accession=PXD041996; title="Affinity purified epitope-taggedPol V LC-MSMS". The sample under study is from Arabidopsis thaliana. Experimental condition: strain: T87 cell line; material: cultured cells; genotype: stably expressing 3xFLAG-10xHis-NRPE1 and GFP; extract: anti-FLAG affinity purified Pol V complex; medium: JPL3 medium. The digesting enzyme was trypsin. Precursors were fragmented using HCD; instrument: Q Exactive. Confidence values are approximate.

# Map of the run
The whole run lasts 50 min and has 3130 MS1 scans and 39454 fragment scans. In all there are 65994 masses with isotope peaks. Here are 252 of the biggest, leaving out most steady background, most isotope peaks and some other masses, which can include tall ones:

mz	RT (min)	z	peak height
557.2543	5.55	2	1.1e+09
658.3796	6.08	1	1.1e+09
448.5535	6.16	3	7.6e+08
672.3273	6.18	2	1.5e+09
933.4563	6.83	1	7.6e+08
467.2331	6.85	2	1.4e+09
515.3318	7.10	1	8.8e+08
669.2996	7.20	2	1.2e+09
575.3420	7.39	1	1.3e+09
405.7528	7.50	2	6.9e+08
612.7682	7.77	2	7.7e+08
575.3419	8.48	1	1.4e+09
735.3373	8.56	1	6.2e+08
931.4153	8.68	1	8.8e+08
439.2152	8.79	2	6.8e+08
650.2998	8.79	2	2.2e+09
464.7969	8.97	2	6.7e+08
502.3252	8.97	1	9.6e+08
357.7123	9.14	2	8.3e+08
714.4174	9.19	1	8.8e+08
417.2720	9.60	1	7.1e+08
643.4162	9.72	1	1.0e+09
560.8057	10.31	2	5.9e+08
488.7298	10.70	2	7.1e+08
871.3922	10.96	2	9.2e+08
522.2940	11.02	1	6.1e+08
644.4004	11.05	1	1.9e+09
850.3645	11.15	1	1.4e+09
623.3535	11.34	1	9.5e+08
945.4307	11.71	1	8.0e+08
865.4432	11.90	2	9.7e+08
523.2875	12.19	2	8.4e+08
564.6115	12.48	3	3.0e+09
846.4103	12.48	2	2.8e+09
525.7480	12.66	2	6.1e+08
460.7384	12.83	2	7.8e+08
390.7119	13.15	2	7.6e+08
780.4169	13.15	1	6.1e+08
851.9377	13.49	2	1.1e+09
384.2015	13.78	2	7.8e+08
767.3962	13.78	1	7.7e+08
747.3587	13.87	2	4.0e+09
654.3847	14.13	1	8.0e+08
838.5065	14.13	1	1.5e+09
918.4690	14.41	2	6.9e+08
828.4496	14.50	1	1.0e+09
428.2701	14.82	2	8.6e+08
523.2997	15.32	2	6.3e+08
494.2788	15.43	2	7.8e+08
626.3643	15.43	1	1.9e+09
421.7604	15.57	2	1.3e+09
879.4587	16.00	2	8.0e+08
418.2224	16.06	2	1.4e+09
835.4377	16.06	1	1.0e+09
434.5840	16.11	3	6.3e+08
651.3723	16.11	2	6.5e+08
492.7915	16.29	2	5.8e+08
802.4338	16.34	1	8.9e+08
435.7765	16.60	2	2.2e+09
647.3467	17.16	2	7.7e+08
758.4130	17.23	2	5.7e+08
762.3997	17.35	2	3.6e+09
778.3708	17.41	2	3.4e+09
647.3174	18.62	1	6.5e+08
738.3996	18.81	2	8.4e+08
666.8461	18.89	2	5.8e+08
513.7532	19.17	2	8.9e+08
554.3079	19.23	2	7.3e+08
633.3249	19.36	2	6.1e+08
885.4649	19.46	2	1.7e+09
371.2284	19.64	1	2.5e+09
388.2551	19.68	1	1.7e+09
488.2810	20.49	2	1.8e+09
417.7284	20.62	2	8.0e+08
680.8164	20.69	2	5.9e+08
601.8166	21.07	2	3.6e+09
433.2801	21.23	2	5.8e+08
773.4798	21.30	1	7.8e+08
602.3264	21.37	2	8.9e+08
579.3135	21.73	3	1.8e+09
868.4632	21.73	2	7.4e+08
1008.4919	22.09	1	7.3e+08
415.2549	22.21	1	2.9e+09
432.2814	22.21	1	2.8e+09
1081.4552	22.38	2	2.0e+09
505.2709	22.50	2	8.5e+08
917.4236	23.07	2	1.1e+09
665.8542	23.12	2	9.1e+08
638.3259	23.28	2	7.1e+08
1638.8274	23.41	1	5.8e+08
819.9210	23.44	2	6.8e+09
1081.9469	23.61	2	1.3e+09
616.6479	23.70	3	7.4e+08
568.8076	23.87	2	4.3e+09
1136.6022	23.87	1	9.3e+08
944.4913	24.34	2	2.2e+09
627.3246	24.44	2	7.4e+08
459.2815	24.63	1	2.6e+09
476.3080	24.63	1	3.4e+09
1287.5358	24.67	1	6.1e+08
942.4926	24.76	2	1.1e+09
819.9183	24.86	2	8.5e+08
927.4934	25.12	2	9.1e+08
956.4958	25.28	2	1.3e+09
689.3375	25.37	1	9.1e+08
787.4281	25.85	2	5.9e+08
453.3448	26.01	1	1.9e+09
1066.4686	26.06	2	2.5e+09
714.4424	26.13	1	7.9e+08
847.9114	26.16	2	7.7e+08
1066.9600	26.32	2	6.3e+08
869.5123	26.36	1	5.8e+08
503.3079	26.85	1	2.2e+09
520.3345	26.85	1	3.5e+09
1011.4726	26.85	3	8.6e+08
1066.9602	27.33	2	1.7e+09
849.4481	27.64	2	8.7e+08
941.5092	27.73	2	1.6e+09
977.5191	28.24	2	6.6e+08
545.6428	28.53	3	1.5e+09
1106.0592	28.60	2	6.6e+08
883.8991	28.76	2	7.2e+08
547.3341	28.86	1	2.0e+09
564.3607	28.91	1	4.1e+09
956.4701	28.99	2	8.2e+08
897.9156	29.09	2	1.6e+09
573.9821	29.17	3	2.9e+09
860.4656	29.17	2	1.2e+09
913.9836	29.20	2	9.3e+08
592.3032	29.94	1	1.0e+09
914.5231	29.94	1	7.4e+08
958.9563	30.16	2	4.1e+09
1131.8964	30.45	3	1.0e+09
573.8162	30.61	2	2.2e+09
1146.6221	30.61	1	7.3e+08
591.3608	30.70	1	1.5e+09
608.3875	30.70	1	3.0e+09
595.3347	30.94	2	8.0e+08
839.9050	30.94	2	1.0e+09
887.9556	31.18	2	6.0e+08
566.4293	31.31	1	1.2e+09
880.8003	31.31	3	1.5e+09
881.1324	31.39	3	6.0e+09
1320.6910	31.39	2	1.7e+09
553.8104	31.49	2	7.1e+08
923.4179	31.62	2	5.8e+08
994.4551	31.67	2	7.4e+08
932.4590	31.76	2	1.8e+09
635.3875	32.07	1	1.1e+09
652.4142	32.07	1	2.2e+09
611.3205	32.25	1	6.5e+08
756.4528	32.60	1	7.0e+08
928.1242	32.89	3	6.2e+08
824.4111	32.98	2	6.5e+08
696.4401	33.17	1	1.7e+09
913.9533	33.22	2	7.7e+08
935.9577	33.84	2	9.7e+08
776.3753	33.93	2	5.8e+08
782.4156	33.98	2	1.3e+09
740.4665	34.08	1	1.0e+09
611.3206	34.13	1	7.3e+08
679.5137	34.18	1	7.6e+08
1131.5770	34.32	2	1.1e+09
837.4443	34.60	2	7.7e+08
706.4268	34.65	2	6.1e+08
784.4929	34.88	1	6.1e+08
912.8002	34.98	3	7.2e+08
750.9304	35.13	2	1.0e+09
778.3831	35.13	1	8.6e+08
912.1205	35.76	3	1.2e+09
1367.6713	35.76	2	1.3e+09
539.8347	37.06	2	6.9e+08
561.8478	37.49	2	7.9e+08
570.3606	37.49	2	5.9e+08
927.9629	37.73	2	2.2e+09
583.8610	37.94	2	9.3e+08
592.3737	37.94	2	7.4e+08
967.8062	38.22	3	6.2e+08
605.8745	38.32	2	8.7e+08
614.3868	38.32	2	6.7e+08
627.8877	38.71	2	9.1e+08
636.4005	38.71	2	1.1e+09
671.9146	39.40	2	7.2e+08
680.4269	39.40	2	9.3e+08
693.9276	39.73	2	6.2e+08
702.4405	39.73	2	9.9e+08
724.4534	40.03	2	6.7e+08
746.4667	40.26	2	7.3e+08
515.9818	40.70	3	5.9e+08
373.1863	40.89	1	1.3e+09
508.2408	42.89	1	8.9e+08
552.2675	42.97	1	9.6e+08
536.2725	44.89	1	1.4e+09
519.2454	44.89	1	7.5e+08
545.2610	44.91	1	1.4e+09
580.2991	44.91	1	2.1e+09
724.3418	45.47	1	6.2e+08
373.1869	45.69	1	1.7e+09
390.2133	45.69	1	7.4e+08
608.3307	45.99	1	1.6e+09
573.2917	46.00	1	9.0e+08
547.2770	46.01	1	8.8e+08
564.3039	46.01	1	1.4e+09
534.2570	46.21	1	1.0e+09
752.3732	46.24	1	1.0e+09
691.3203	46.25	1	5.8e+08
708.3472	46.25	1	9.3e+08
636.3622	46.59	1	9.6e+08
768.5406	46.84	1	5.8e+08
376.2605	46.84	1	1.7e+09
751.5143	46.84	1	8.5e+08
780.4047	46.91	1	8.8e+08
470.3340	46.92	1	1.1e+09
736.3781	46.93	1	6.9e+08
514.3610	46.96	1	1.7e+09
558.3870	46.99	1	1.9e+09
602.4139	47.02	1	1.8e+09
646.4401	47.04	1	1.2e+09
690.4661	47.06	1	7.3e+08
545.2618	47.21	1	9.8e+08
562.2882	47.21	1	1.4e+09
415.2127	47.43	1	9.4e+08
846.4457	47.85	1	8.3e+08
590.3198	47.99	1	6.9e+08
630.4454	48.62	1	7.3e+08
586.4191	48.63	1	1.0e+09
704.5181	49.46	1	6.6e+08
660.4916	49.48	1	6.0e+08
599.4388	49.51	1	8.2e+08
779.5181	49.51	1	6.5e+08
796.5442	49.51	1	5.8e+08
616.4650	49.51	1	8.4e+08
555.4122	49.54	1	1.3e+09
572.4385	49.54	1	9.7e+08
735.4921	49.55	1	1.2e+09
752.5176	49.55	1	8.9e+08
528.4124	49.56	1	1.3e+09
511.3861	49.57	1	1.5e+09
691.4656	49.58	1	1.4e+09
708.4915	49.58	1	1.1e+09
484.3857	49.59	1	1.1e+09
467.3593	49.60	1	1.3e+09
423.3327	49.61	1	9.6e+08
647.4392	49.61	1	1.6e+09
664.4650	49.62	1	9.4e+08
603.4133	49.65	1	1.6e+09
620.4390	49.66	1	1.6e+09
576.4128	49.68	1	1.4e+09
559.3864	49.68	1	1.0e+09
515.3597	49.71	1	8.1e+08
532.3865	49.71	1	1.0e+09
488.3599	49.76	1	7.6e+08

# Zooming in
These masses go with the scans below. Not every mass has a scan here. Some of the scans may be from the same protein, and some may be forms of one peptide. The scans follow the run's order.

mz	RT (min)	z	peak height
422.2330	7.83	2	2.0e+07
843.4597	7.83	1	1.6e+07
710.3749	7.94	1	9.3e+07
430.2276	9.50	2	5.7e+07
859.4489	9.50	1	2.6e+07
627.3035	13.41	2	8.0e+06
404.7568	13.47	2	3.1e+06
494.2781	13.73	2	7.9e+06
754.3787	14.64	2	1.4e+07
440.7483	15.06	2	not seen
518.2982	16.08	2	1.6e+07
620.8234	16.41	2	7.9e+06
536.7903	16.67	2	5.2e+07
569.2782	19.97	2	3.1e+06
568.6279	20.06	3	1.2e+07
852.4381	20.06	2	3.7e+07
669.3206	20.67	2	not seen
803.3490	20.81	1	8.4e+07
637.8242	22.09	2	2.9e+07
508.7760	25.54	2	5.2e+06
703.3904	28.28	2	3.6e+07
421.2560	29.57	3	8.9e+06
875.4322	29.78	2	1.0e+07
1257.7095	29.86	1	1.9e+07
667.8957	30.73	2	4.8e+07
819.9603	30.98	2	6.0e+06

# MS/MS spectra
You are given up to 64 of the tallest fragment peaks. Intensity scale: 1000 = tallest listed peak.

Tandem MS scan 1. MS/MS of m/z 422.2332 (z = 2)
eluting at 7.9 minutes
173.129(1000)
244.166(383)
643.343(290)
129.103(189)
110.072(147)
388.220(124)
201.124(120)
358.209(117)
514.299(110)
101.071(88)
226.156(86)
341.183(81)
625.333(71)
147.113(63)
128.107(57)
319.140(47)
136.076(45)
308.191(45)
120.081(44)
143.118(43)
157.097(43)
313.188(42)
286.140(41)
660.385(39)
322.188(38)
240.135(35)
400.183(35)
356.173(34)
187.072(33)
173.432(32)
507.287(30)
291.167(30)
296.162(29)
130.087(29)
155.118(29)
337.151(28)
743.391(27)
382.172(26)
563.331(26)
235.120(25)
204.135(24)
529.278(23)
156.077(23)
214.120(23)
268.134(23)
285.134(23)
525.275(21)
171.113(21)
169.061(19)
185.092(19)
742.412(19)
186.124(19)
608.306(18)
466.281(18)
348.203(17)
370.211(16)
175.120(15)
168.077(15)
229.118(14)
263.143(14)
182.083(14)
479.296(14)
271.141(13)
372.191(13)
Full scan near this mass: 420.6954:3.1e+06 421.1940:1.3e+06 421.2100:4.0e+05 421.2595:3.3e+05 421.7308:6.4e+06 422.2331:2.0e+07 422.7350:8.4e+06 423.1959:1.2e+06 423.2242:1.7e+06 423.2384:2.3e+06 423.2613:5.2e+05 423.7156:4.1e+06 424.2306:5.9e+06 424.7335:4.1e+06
Possible sequences:
- TVEGVNPK (99%)
Identified fragments: 173.129 (a2), 244.166 (y2), 643.343 (y6), 129.103 (y1-18), 201.124 (b2), 358.209 (y3), 514.299 (y5), 226.156 (y2-18), 341.183 (y3-17), 625.333 (y6-18), 147.113 (y1), 157.097 (GV internal), 286.140 (VEG internal), 400.183 (EGVN internal), 187.072 (EG internal), 130.087 (y1-17), 214.120 (VN internal), 169.061 (EG-18 internal), 742.412 (y7), 186.124 (VN-28 internal), 229.118 (VE internal), 271.141 (GVN internal)

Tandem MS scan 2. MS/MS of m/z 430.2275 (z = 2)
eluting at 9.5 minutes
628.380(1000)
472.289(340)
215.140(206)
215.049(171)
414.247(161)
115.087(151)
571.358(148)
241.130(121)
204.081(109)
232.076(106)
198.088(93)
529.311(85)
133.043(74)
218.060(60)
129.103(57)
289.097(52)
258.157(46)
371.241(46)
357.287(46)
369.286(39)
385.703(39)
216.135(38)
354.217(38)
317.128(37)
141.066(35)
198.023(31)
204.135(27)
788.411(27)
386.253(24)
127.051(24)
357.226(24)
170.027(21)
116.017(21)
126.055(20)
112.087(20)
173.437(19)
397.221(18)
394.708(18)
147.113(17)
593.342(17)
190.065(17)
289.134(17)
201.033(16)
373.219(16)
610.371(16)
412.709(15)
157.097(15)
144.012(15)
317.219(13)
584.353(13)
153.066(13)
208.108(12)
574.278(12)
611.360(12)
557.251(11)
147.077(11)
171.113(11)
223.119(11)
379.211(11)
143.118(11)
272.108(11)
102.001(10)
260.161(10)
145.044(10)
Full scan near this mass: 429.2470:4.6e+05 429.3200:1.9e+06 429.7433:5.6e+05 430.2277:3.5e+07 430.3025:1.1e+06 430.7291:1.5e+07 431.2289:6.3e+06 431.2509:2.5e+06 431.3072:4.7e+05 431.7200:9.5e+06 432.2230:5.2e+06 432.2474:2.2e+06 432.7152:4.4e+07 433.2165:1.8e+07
Possible sequences:
- AC[Carbamidomethyl]GVTRPV (99%)
Identified fragments: 628.380 (y6), 472.289 (y4), 215.140 (y2), 414.247 (GVTR internal), 571.358 (y5), 204.081 (a2), 232.076 (b2), 133.043 (Imm-C(cam)), 218.060 (C[Carbamidomethyl]G internal), 129.103 (GV-28 internal), 289.097 (b3), 258.157 (TR internal), 371.241 (y3), 385.703 (y7-18^2), 354.217 (y3-17), 317.128 (C[Carbamidomethyl]GV internal), 788.411 (y7), 357.226 (VTR internal), 112.087 (Imm-R-17), 394.708 (y7^2), 190.065 (C[Carbamidomethyl]G-28 internal), 610.371 (y6-18), 157.097 (GV internal)

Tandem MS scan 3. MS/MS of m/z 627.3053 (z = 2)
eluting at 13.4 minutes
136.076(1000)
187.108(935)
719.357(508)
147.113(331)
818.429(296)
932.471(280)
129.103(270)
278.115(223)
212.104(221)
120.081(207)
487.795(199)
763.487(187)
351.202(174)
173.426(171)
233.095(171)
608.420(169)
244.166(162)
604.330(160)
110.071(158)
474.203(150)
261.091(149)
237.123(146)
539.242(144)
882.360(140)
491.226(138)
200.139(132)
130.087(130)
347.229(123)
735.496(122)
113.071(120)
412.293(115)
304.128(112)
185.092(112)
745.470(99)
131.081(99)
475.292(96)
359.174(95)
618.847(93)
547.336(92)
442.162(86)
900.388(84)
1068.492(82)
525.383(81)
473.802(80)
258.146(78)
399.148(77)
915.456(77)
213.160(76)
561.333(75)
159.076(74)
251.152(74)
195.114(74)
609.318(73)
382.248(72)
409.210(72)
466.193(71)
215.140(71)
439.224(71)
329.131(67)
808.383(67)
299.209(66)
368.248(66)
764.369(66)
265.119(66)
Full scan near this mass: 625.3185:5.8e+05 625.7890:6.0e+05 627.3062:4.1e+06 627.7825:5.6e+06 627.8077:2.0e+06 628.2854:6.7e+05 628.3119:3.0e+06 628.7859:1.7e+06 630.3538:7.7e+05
Possible sequences:
- GTYNVDEQSIK (99%)
Identified fragments: 136.076 (Imm-Y), 719.357 (y6), 147.113 (y1), 818.429 (y7), 932.471 (y8), 129.103 (y1-18), 604.330 (y5), 130.087 (y1-17), 347.229 (y3), 304.128 (b3-18), 131.081 (a2), 475.292 (y4), 915.456 (y8-17), 159.076 (b2)

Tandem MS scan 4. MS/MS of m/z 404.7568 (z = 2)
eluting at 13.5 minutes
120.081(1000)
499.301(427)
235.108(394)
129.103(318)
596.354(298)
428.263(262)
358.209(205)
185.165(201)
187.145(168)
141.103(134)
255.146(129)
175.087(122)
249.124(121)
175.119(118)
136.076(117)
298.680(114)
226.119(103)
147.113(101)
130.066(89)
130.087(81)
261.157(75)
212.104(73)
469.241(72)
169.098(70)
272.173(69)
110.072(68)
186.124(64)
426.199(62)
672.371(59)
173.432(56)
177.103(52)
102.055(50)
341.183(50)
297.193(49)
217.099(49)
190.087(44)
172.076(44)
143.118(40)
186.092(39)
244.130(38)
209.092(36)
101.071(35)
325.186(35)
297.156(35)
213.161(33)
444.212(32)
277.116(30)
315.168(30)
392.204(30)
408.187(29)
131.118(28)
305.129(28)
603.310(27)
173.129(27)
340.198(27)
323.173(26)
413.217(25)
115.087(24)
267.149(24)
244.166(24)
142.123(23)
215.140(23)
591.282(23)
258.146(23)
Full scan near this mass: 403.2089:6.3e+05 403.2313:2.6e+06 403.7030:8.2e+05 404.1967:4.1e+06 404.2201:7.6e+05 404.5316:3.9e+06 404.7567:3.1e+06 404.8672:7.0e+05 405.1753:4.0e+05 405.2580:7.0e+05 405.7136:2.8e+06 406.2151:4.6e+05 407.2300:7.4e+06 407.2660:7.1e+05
Possible sequences:
- VIPAGVPR (98%)
Identified fragments: 499.301 (y5), 596.354 (y6), 428.263 (y4), 185.165 (a2), 255.146 (y2-17), 175.119 (y1), 298.680 (y6^2), 226.119 (PAG internal), 272.173 (y2), 325.186 (PAGV internal), 213.161 (b2)

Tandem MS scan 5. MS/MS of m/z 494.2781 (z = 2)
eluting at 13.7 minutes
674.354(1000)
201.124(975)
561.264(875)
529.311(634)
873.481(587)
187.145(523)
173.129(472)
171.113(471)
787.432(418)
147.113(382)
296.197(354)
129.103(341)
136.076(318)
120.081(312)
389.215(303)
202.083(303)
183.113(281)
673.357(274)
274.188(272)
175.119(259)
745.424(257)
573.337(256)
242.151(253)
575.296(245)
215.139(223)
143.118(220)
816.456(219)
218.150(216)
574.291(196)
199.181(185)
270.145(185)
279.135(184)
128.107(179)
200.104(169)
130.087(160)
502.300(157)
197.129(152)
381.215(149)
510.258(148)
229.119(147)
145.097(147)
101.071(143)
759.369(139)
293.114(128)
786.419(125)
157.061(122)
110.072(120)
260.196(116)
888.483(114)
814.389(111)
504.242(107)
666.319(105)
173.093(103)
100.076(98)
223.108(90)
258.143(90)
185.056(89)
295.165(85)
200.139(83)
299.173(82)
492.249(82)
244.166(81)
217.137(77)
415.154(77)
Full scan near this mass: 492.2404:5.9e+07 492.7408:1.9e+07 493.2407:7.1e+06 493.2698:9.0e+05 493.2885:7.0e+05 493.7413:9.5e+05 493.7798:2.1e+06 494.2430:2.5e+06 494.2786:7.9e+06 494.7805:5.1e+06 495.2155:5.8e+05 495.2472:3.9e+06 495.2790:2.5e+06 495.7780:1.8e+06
Possible sequences:
- VTILGDGNAK (99%)
Identified fragments: 674.354 (y7), 201.124 (b2), 561.264 (y6), 173.129 (a2), 787.432 (y8), 147.113 (y1), 296.197 (b3-18), 129.103 (y1-18), 389.215 (y4), 183.113 (b2-18), 218.150 (y2), 130.087 (y1-17), 888.483 (y9), 504.242 (y5), 200.139 (y2-18)

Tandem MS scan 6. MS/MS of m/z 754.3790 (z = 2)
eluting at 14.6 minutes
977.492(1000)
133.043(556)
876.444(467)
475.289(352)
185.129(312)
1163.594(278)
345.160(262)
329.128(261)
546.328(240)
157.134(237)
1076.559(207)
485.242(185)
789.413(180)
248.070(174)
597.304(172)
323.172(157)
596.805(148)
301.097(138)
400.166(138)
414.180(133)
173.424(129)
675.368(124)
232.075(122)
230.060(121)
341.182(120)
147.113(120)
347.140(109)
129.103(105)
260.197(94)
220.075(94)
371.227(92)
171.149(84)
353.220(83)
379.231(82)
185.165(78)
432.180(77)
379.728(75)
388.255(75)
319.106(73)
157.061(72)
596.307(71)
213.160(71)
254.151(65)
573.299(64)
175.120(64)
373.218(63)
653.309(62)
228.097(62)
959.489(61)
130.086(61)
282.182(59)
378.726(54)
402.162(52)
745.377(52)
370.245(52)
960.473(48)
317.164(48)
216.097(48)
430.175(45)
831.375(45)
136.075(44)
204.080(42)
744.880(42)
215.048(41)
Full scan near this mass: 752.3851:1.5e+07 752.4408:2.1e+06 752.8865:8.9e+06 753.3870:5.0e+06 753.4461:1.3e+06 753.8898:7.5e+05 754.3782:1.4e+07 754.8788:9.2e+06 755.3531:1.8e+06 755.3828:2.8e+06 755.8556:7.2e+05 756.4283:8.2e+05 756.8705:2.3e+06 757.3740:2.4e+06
Possible sequences:
- IAC[Carbamidomethyl]SVTSNEASQLK (99%)
Identified fragments: 977.492 (y9), 133.043 (Imm-C(cam)), 876.444 (y8), 475.289 (y4), 185.129 (b2), 1163.594 (y11), 345.160 (b3), 329.128 (C[Carbamidomethyl]SV-18 internal), 546.328 (y5), 157.134 (a2), 1076.559 (y10), 789.413 (y7), 248.070 (C[Carbamidomethyl]S internal), 301.097 (AC[Carbamidomethyl]S-18 internal), 414.180 (b4-18), 675.368 (y6), 232.075 (AC[Carbamidomethyl] internal), 230.060 (C[Carbamidomethyl]S-18 internal), 147.113 (y1), 347.140 (C[Carbamidomethyl]SV internal), 129.103 (y1-18), 260.197 (y2), 220.075 (C[Carbamidomethyl]S-28 internal), 371.227 (y3-17), 388.255 (y3), 319.106 (AC[Carbamidomethyl]S internal), 573.299 (y11-18^2), 653.309 (y12-18^2), 959.489 (y9-18), 130.086 (y1-17), 402.162 (SNEA internal), 745.377 (precursor-18^2), 370.245 (y3-18), 960.473 (y9-17), 317.164 (a3), 216.097 (SQ internal), 204.080 (AC[Carbamidomethyl]-28 internal)

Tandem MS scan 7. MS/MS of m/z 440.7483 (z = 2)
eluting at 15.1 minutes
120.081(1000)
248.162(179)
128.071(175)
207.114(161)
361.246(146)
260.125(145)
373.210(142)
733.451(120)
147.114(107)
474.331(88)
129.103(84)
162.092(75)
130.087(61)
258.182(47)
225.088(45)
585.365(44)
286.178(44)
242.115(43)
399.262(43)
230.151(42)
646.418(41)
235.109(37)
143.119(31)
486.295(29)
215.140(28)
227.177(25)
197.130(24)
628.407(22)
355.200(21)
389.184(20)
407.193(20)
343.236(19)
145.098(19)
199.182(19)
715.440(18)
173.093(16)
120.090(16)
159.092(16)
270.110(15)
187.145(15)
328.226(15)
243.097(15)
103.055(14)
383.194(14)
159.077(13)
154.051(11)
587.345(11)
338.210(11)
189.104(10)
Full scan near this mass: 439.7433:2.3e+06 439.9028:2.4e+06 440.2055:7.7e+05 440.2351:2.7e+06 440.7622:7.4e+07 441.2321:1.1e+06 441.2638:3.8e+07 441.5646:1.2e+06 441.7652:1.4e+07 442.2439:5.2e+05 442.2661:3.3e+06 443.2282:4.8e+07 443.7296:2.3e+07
Possible sequences:
- TIIASGYR (55%)
- EFELLTK at M+1 (25%)
- other (20%)
More than one sequence is compatible with the scan.
Identified fragments, taking the likeliest candidate: 399.262 (b4), 486.295 (b5), 215.140 (b2), 197.130 (b2-18), 187.145 (a2), 328.226 (b3)

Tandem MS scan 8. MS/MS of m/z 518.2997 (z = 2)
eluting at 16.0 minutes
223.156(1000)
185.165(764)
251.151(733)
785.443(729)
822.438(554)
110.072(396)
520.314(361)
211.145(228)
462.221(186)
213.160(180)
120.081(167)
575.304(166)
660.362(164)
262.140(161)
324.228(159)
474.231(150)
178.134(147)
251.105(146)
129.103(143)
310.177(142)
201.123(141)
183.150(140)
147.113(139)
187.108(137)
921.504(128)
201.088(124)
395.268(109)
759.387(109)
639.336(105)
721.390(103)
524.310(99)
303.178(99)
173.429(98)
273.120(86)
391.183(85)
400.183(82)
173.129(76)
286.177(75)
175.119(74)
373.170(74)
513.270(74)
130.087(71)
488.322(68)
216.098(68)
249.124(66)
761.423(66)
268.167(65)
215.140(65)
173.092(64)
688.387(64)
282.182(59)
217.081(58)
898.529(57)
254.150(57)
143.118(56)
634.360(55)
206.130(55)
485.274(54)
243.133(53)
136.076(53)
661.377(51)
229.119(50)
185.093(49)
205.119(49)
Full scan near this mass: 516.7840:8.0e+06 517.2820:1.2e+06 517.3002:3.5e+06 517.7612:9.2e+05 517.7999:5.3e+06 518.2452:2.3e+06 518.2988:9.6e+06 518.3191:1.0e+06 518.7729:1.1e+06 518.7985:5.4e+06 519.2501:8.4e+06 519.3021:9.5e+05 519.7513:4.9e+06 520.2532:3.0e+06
Possible sequences:
- HLPLLAEDK (90%)
Identified fragments: 223.156 (a2), 251.151 (b2), 785.443 (y7), 110.072 (Imm-H), 462.221 (y4), 575.304 (y5), 262.140 (y2), 324.228 (LPL internal), 129.103 (y1-18), 147.113 (y1), 395.268 (PLLA internal), 639.336 (PLLAED internal), 524.310 (PLLAE internal), 391.183 (y3), 373.170 (y3-18), 130.087 (y1-17), 688.387 (y6), 898.529 (y8)

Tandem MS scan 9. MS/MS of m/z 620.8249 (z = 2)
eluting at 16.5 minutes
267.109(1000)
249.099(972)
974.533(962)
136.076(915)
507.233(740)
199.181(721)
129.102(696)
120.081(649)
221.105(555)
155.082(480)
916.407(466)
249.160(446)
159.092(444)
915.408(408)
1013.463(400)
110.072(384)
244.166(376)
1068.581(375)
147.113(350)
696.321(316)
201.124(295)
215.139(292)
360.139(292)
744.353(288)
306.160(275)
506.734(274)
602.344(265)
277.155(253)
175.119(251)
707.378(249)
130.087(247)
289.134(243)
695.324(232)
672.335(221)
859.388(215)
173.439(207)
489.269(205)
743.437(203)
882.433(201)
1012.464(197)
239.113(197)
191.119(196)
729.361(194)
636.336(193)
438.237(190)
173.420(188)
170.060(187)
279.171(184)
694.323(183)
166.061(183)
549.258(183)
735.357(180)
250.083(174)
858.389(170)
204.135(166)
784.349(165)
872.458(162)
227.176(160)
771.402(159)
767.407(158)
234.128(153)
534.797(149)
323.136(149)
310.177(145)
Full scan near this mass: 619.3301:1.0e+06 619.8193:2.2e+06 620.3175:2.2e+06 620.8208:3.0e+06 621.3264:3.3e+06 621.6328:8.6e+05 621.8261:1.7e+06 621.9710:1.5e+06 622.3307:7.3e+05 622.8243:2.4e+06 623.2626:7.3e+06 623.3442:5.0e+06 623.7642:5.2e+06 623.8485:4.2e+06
Possible sequences:
- EHPGIAFGEVGK (90%)
Identified fragments: 267.109 (b2), 249.099 (b2-18), 974.533 (y10), 129.102 (y1-18), 120.081 (Imm-F), 110.072 (Imm-H), 147.113 (y1), 707.378 (y7), 130.087 (y1-17), 489.269 (y5), 239.113 (a2), 636.336 (y6), 204.135 (y2)

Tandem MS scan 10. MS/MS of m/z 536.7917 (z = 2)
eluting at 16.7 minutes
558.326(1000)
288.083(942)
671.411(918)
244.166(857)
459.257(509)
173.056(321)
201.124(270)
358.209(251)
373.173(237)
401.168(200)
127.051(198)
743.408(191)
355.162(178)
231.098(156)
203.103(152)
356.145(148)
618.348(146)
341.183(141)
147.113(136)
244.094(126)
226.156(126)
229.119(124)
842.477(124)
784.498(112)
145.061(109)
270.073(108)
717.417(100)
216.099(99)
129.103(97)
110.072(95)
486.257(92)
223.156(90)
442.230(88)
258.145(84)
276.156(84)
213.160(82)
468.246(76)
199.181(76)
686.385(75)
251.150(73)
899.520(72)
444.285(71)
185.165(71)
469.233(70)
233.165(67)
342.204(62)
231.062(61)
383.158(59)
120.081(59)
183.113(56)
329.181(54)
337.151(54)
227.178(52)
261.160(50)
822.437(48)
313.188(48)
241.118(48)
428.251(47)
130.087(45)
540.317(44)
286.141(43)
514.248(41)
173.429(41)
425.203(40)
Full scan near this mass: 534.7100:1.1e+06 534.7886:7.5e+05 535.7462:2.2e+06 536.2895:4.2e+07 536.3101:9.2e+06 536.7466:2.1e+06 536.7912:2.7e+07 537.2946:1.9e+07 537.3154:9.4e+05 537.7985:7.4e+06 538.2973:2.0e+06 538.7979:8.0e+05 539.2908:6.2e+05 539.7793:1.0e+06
Possible sequences:
- GSGKGQVSGPAK (90%)
Identified fragments: 558.326 (y6), 459.257 (y5), 201.124 (y2-17), 127.051 (b2-18), 743.408 (y8), 341.183 (VSGP internal), 147.113 (y1), 145.061 (b2), 129.103 (y1-18), 442.230 (y5-17), 686.385 (y7), 130.087 (y1-17), 540.317 (y6-18)

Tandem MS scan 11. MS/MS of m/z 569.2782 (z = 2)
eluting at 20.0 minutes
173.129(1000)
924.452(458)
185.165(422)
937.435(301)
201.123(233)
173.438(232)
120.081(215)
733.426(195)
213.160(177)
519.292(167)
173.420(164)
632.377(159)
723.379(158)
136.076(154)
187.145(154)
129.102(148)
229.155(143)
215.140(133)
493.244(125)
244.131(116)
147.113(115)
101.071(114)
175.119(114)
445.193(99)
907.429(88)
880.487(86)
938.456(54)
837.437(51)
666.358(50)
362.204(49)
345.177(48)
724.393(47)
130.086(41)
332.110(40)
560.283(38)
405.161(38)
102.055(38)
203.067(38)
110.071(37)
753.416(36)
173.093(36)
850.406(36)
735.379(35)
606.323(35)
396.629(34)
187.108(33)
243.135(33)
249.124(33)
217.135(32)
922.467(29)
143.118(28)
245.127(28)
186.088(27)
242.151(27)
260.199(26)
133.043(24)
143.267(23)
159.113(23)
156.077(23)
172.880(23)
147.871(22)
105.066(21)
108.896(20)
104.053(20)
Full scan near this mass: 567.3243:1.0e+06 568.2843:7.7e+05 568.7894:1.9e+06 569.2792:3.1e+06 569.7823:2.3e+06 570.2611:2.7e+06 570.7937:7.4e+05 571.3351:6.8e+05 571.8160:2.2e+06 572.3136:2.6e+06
Possible sequences:
- SISDELMNTK (99%)
Identified fragments: 173.129 (a2), 937.435 (y8), 201.123 (b2), 129.102 (y1-18), 493.244 (y4), 147.113 (y1), 445.193 (ISDE internal), 362.204 (y3), 345.177 (y3-17), 130.086 (y1-17), 332.110 (SDE internal), 102.055 (Imm-E), 850.406 (y7), 735.379 (y6), 606.323 (y5), 104.053 (Imm-M)

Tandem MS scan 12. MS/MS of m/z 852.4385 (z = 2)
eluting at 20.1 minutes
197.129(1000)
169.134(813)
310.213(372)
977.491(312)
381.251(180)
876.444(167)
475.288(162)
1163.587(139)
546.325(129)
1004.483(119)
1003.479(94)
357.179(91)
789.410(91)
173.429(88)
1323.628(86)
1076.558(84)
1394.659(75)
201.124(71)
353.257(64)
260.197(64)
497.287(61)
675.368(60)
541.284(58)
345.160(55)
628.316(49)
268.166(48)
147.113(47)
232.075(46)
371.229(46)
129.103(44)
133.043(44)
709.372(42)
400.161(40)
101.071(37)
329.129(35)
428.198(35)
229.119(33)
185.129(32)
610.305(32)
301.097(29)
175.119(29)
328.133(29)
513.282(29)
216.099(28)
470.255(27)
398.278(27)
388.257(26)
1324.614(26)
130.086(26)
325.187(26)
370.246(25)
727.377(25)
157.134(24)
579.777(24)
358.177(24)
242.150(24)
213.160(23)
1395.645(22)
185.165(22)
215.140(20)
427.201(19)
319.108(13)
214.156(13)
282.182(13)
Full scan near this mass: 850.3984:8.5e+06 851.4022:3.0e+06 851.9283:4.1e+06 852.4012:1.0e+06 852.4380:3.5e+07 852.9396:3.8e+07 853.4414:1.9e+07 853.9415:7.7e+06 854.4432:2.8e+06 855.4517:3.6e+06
Relative to scan 6, this peptide measures about 196.12 Da heavier. Recurring here: scan 6's y4, y5, y6, y7, y8, y9, y10 and y11. Moved by the same mass: scan 6's b2 to 381.251 (b4 here), b3 to 541.284 (b5 here).
Possible sequences:
- PVIAC[Carbamidomethyl]SVTSNEASQLK (99%)
Identified fragments: 197.129 (b2), 169.134 (a2), 310.213 (b3), 977.491 (y9), 381.251 (b4), 876.444 (y8), 475.288 (y4), 1163.587 (y11), 546.325 (y5), 789.410 (y7), 1323.628 (y12), 1076.558 (y10), 1394.659 (y13), 201.124 (VT internal), 353.257 (a4), 260.197 (y2), 675.368 (y6), 541.284 (b5), 345.160 (IAC[Carbamidomethyl] internal), 628.316 (b6), 147.113 (y1), 232.075 (AC[Carbamidomethyl] internal), 371.229 (y3-17), 129.103 (y1-18), 133.043 (Imm-C(cam)), 709.372 (b7-18), 101.071 (Imm-Q), 185.129 (IA internal), 610.305 (b6-18), 301.097 (AC[Carbamidomethyl]S-18 internal), 513.282 (a5), 216.099 (SQ internal), 388.257 (y3), 130.086 (y1-17), 370.246 (y3-18), 727.377 (b7), 157.134 (IA-28 internal), 242.150 (QL internal), 213.160 (VI internal), 185.165 (VI-28 internal), 319.108 (AC[Carbamidomethyl]S internal), 214.156 (QL-28 internal)

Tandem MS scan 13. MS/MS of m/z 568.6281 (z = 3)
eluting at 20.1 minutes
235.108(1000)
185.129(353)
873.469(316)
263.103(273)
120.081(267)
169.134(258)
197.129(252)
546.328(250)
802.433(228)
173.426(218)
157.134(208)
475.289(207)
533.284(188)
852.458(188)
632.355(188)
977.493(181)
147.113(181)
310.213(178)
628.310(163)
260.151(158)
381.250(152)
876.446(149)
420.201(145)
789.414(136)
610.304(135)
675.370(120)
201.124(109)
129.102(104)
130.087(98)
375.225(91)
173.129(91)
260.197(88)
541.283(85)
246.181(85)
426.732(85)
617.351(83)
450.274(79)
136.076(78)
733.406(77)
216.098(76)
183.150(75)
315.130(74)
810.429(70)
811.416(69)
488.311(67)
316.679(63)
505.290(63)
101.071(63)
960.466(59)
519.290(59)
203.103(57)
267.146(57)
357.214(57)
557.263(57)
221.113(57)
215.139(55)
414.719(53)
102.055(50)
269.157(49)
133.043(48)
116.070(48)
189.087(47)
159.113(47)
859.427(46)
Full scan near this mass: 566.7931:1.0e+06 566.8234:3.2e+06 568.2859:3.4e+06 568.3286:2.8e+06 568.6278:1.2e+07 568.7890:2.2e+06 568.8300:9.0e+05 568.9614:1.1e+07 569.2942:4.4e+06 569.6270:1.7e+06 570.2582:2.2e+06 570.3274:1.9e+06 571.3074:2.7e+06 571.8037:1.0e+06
The same neutral mass as scan 12, at another charge and at about the same time. The peaks in common include scan 12's y1, y2, y4, y5, y6, y7, y8 and y9.
Possible sequences:
- PVIAC[Carbamidomethyl]SVTSNEASQLK (99%)
Identified fragments: 169.134 (a2), 197.129 (b2), 546.328 (y5), 475.289 (y4), 977.493 (y9), 147.113 (y1), 310.213 (b3), 628.310 (b6), 381.250 (b4), 876.446 (y8), 789.414 (y7), 610.304 (b6-18), 675.370 (y6), 129.102 (y1-18), 130.087 (y1-17), 260.197 (y2), 541.283 (b5), 315.130 (NEA internal), 101.071 (Imm-Q), 960.466 (y9-17), 102.055 (Imm-E), 133.043 (Imm-C(cam)), 859.427 (y8-17)

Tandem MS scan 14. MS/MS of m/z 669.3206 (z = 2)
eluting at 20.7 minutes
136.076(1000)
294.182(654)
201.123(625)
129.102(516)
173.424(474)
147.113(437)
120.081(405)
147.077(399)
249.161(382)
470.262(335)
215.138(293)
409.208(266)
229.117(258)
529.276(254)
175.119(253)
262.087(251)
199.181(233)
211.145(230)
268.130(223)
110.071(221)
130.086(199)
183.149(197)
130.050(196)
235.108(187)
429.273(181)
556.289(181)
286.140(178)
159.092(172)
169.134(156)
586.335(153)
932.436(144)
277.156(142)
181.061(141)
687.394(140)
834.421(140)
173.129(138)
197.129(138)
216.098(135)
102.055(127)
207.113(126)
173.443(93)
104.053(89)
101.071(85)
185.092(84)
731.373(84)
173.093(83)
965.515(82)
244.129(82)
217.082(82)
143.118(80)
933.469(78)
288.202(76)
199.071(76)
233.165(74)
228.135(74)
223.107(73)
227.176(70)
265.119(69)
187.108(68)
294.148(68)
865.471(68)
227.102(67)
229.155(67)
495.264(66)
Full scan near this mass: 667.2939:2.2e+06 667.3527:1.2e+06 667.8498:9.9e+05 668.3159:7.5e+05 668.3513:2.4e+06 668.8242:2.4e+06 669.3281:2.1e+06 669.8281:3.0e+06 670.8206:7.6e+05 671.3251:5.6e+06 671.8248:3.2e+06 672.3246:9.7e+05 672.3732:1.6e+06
Possible sequences: unknown

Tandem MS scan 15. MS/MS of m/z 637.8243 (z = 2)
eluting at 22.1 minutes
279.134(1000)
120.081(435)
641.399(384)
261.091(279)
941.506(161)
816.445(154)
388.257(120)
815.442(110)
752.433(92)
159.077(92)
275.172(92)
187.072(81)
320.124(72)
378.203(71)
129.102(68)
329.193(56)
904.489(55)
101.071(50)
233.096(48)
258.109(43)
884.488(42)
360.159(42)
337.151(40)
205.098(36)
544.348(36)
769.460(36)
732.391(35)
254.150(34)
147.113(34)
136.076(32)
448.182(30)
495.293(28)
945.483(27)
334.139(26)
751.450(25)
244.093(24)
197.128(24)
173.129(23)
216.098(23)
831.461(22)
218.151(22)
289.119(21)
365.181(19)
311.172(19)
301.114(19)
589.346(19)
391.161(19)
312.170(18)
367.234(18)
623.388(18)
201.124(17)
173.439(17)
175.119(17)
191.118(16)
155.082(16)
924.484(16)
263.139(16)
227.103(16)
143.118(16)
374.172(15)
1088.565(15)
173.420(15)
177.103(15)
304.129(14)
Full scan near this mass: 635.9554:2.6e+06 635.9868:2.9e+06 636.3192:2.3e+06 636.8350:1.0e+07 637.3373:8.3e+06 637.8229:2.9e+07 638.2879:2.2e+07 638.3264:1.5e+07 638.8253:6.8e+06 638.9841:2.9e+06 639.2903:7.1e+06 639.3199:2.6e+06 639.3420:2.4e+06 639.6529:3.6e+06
Possible sequences:
- DAFGDQPGVLGAK (99%)
Identified fragments: 120.081 (Imm-F), 641.399 (y7), 941.506 (y10), 388.257 (y4), 752.433 (y8-17), 159.077 (a2), 275.172 (y3), 187.072 (b2), 320.124 (FGD internal), 129.102 (y1-18), 101.071 (Imm-Q), 884.488 (y9), 544.348 (y6), 769.460 (y8), 254.150 (PGV internal), 147.113 (y1), 448.182 (FGDQ internal), 495.293 (PGVLGA internal), 334.139 (b3), 218.151 (y2), 301.114 (GDQ internal), 391.161 (b4), 367.234 (PGVL internal), 201.124 (y2-17), 924.484 (y10-17), 1088.565 (y11)

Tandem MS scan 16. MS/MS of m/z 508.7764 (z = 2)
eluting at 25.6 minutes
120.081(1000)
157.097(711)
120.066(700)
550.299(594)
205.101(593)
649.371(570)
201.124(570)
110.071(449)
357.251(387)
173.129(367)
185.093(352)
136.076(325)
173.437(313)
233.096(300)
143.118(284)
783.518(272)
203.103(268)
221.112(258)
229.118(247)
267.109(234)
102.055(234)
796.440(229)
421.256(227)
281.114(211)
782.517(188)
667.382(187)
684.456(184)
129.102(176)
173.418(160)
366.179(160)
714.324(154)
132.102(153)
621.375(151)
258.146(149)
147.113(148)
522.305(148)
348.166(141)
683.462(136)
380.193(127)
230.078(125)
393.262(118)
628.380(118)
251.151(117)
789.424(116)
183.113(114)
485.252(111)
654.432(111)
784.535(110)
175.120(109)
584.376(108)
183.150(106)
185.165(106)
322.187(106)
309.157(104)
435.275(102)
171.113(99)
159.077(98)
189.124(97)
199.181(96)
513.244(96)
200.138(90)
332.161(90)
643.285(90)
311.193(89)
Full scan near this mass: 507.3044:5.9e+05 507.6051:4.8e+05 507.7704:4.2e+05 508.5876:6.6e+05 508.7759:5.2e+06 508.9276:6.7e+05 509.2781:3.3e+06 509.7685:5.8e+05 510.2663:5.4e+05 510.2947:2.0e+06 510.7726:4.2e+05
Possible sequences:
- GLIHEVFTT (99%)
Identified fragments: 120.081 (Imm-F), 120.066 (y1), 550.299 (b5), 649.371 (b6), 110.071 (Imm-H), 143.118 (a2), 203.103 (y2-18), 221.112 (y2), 102.055 (y1-18), 796.440 (b7), 421.256 (b4), 366.179 (HEV internal), 621.375 (a6), 522.305 (a5), 348.166 (HEV-18 internal), 380.193 (IHE internal), 393.262 (a4), 171.113 (b2), 513.244 (HEVF internal)

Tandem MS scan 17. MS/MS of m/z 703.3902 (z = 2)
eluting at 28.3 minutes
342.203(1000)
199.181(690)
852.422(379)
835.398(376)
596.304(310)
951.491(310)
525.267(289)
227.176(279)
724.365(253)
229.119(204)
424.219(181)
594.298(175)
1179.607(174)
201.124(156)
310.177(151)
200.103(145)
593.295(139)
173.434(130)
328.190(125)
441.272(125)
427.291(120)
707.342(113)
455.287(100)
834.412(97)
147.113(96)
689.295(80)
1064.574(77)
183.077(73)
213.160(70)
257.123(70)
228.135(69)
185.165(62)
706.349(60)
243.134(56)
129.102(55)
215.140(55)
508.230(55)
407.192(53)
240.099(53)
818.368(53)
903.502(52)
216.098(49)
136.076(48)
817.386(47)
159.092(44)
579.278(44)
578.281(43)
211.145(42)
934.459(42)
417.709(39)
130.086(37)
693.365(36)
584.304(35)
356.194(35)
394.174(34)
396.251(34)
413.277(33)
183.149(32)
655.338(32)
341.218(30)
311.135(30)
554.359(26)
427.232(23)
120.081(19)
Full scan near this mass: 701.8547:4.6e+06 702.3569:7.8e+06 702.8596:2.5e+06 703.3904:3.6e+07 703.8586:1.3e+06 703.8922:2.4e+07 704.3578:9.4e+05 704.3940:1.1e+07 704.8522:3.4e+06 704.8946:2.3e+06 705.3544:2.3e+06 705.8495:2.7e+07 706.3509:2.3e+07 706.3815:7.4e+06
Possible sequences:
- ILDLVQQATNYK (99%)
Identified fragments: 342.203 (b3), 199.181 (a2), 852.422 (y7), 835.398 (y7-17), 596.304 (y5), 951.491 (y8), 525.267 (y4), 227.176 (b2), 724.365 (y6), 229.119 (LD internal), 424.219 (y3), 1179.607 (y10), 201.124 (LD-28 internal), 310.177 (y2), 200.103 (QA internal), 328.190 (DLV internal), 441.272 (LDLV internal), 427.291 (a4), 707.342 (y6-17), 455.287 (b4), 834.412 (y7-18), 147.113 (y1), 1064.574 (y9), 213.160 (LV internal), 257.123 (QQ internal), 228.135 (VQ internal), 185.165 (LV-28 internal), 706.349 (y6-18), 129.102 (y1-18), 407.192 (y3-17), 216.098 (TN internal), 136.076 (Imm-Y), 579.278 (y5-17), 934.459 (y8-17), 417.709 (y7-18^2), 130.086 (y1-17), 356.194 (VQQ internal), 341.218 (LVQ internal), 554.359 (b5), 427.232 (VQQA internal)

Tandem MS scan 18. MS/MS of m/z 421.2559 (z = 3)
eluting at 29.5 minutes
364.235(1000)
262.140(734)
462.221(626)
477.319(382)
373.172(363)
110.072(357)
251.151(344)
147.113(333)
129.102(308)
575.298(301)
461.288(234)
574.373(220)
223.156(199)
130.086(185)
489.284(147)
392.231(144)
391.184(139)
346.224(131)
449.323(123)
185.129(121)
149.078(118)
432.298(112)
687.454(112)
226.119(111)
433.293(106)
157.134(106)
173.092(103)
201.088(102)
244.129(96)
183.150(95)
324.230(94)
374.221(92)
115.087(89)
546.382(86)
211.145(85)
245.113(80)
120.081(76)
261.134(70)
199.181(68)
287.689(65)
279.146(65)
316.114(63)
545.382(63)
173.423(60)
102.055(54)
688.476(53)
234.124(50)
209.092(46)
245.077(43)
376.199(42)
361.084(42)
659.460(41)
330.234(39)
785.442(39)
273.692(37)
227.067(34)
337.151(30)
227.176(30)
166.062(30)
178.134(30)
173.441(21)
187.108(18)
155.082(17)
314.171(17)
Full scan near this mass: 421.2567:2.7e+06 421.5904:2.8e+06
Compared with scan 8, this peptide measures about 226.16 Da heavier. The peaks in common include that scan's y1, y2, y3, y4, y5 and y7. Moved by the same mass: that scan's b2 to 477.319 (b4 here).
Possible sequences:
- LLHLPLLAEDK (99%)
Identified fragments: 364.235 (b3), 262.140 (y2), 462.221 (y4), 477.319 (b4), 373.172 (y3-18), 110.072 (Imm-H), 251.151 (LH internal), 147.113 (y1), 129.102 (y1-18), 575.298 (y5), 461.288 (LHLP internal), 574.373 (b5), 223.156 (LH-28 internal), 130.086 (y1-17), 391.184 (y3), 346.224 (b3-18), 449.323 (a4), 185.129 (LA internal), 687.454 (b6), 157.134 (LA-28 internal), 173.092 (AE-28 internal), 201.088 (AE internal), 244.129 (y2-18), 183.150 (LP-28 internal), 324.230 (LPL internal), 211.145 (LP internal), 245.113 (y2-17), 199.181 (a2), 287.689 (b5^2), 316.114 (AED internal), 102.055 (Imm-E), 245.077 (ED internal), 659.460 (a6), 785.442 (y7), 227.067 (ED-18 internal), 227.176 (b2), 314.171 (LAE internal)

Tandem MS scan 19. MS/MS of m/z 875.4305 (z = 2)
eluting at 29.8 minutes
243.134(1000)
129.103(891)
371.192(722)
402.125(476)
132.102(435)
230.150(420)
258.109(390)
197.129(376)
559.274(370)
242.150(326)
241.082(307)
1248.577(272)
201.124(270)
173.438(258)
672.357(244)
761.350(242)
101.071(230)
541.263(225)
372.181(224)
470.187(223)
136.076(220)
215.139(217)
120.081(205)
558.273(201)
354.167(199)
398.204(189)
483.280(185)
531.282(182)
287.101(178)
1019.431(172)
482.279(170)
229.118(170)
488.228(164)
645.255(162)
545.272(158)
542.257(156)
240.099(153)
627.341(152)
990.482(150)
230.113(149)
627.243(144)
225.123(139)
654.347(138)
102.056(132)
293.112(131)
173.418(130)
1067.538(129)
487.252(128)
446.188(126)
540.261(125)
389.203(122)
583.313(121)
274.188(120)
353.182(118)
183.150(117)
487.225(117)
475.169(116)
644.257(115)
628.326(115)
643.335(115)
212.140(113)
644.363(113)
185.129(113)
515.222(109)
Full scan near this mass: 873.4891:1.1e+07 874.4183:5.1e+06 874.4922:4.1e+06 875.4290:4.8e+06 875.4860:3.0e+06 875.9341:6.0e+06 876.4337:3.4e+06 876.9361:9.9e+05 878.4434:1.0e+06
Possible sequences:
- TKPSVNFTDEEIQEL (80%)
- other (20%)
Identified fragments: 243.134 (y2-18), 371.192 (y3-18), 132.102 (y1), 230.150 (b2), 1248.577 (b11), 101.071 (Imm-Q), 372.181 (y3-17), 120.081 (Imm-F), 398.204 (PSVN internal), 545.272 (PSVNF internal), 627.341 (b6), 990.482 (b9), 102.056 (Imm-E), 389.203 (y3), 475.169 (TDEE internal), 212.140 (b2-18)

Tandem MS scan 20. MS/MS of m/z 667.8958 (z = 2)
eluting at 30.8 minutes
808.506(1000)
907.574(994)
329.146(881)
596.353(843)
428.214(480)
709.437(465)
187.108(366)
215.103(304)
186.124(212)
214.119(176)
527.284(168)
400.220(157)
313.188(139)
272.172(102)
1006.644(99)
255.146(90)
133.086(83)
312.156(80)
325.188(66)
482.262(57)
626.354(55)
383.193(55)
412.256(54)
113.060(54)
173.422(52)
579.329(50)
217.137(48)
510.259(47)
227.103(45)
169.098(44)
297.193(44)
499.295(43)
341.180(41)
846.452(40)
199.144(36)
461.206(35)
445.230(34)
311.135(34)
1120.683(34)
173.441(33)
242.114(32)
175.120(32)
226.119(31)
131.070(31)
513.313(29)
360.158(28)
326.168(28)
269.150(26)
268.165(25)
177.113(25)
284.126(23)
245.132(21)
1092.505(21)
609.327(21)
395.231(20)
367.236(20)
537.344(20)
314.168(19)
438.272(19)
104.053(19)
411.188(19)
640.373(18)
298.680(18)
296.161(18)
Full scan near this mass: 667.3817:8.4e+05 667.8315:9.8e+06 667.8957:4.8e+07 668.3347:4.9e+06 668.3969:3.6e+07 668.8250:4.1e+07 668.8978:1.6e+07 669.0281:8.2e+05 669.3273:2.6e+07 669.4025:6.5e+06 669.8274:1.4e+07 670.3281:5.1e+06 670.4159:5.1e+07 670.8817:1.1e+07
Against scan 4, the neutral mass is about 526.28 Da heavier. Shared peaks include that scan's y1, y2, y5, y6 and y6^2.
Possible sequences:
- DVNVVVIPAGVPR (99%)
Identified fragments: 808.506 (y8), 907.574 (y9), 329.146 (b3), 596.353 (y6), 428.214 (b4), 709.437 (y7), 187.108 (a2), 215.103 (b2), 186.124 (VN-28 internal), 214.119 (VN internal), 527.284 (b5), 400.220 (a4), 313.188 (VNV internal), 272.172 (y2), 1006.644 (y10), 255.146 (y2-17), 325.188 (PAGV internal), 626.354 (b6), 412.256 (VNVV internal), 579.329 (y6-17), 510.259 (b5-17), 169.098 (PA internal), 499.295 (y5), 199.144 (VV internal), 311.135 (b3-18), 1120.683 (y11), 175.120 (y1), 226.119 (PAG internal), 609.327 (b6-17), 411.188 (b4-17), 298.680 (y6^2)

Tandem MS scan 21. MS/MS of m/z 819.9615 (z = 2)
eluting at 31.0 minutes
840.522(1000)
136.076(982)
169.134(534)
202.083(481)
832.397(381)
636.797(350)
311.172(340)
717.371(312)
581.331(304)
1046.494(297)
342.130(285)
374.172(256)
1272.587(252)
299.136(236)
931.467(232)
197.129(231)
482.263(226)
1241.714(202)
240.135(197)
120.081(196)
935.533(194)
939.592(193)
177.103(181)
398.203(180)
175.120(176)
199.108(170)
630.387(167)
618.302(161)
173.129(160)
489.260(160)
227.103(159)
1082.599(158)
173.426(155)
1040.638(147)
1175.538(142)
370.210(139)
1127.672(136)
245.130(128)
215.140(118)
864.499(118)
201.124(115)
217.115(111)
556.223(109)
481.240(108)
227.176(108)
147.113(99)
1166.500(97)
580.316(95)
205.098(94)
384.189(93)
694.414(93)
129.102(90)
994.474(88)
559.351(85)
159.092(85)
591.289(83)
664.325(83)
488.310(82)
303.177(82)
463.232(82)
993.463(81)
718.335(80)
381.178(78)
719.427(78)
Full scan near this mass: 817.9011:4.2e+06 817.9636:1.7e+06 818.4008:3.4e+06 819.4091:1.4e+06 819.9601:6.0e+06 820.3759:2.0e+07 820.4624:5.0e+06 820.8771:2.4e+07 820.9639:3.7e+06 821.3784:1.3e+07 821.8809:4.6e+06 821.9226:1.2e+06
Possible sequences:
- SNPVNSTVPIAAEVLK (99%)
Identified fragments: 840.522 (y8), 202.083 (b2), 311.172 (NPV internal), 581.331 (PIAAEV internal), 299.136 (b3), 482.263 (PIAAE internal), 1241.714 (y12), 939.592 (y9), 398.203 (b4), 630.387 (y6), 1040.638 (y10), 370.210 (a4), 1127.672 (y11), 147.113 (y1), 129.102 (y1-18), 559.351 (y5), 488.310 (y4), 381.178 (b4-17), 719.427 (y14^2)

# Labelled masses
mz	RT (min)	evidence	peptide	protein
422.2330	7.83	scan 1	TVEGVNPK	a variant or close relative of Ribosomal protein L7Ae/L30e/S12e/Gadd45 family protein (F4K455)
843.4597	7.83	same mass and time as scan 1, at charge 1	TVEGVNPK	a variant or close relative of Ribosomal protein L7Ae/L30e/S12e/Gadd45 family protein (F4K455)
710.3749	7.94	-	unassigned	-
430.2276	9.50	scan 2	AC[Carbamidomethyl]GVTRPV	Ribosomal protein L7Ae/L30e/S12e/Gadd45 family protein (F4K455)
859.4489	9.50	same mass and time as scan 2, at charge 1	AC[Carbamidomethyl]GVTRPV	Ribosomal protein L7Ae/L30e/S12e/Gadd45 family protein (F4K455)
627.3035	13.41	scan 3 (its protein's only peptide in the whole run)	GTYNVDEQSIK	At1g79260 (rests on one peptide)
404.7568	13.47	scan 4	VIPAGVPR	At3g47520
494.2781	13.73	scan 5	VTILGDGNAK	At1g75280
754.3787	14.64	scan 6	IAC[Carbamidomethyl]SVTSNEASQLK	Ribosomal protein L7Ae/L30e/S12e/Gadd45 family protein (F4K455)
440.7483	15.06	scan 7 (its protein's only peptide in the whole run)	TIIASGYR (uncertain)	CAN1, if the peptide is right (rests on one peptide)
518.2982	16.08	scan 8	HLPLLAEDK	Ribosomal protein L7Ae/L30e/S12e/Gadd45 family protein (F4K455)
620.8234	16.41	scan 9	EHPGIAFGEVGK	SSRP1
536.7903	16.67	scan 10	GSGKGQVSGPAK	-
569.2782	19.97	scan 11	SISDELMNTK	SSRP1
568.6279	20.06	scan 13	PVIAC[Carbamidomethyl]SVTSNEASQLK	Ribosomal protein L7Ae/L30e/S12e/Gadd45 family protein (F4K455)
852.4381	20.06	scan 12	PVIAC[Carbamidomethyl]SVTSNEASQLK	Ribosomal protein L7Ae/L30e/S12e/Gadd45 family protein (F4K455)
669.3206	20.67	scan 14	unassigned	-
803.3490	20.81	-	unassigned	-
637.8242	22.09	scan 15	DAFGDQPGVLGAK	CP33
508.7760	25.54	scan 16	GLIHEVFTT	SSRP1
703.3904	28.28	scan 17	ILDLVQQATNYK	Ribosomal protein L7Ae/L30e/S12e/Gadd45 family protein (F4K455)
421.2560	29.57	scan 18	LLHLPLLAEDK	Ribosomal protein L7Ae/L30e/S12e/Gadd45 family protein (F4K455)
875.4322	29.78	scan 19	TKPSVNFTDEEIQEL (uncertain)	At3g47520, if the peptide is right
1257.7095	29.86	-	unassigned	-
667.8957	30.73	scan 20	DVNVVVIPAGVPR	At3g47520
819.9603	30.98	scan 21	SNPVNSTVPIAAEVLK	At3g47520

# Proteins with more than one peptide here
- Scans 1, 2, 6, 8, 12, 13, 17 and 18: 7 peptides of Ribosomal protein L7Ae/L30e/S12e/Gadd45 family protein (At5g20160, F4K455) or of its close relatives.
- Scans 4, 20 and 21: 3 peptides of Malate dehydrogenase, chloroplastic (At3g47520, Q9SN86). These scans cover residues 150-162 and 199-214 of its 403 residues. Scan 19 may belong here too.
- Scans 9, 11 and 16: 3 peptides of FACT complex subunit SSRP1 (SSRP1, Q05153). These scans cover residues 298-307, 318-326 and 583-594 of its 646 residues.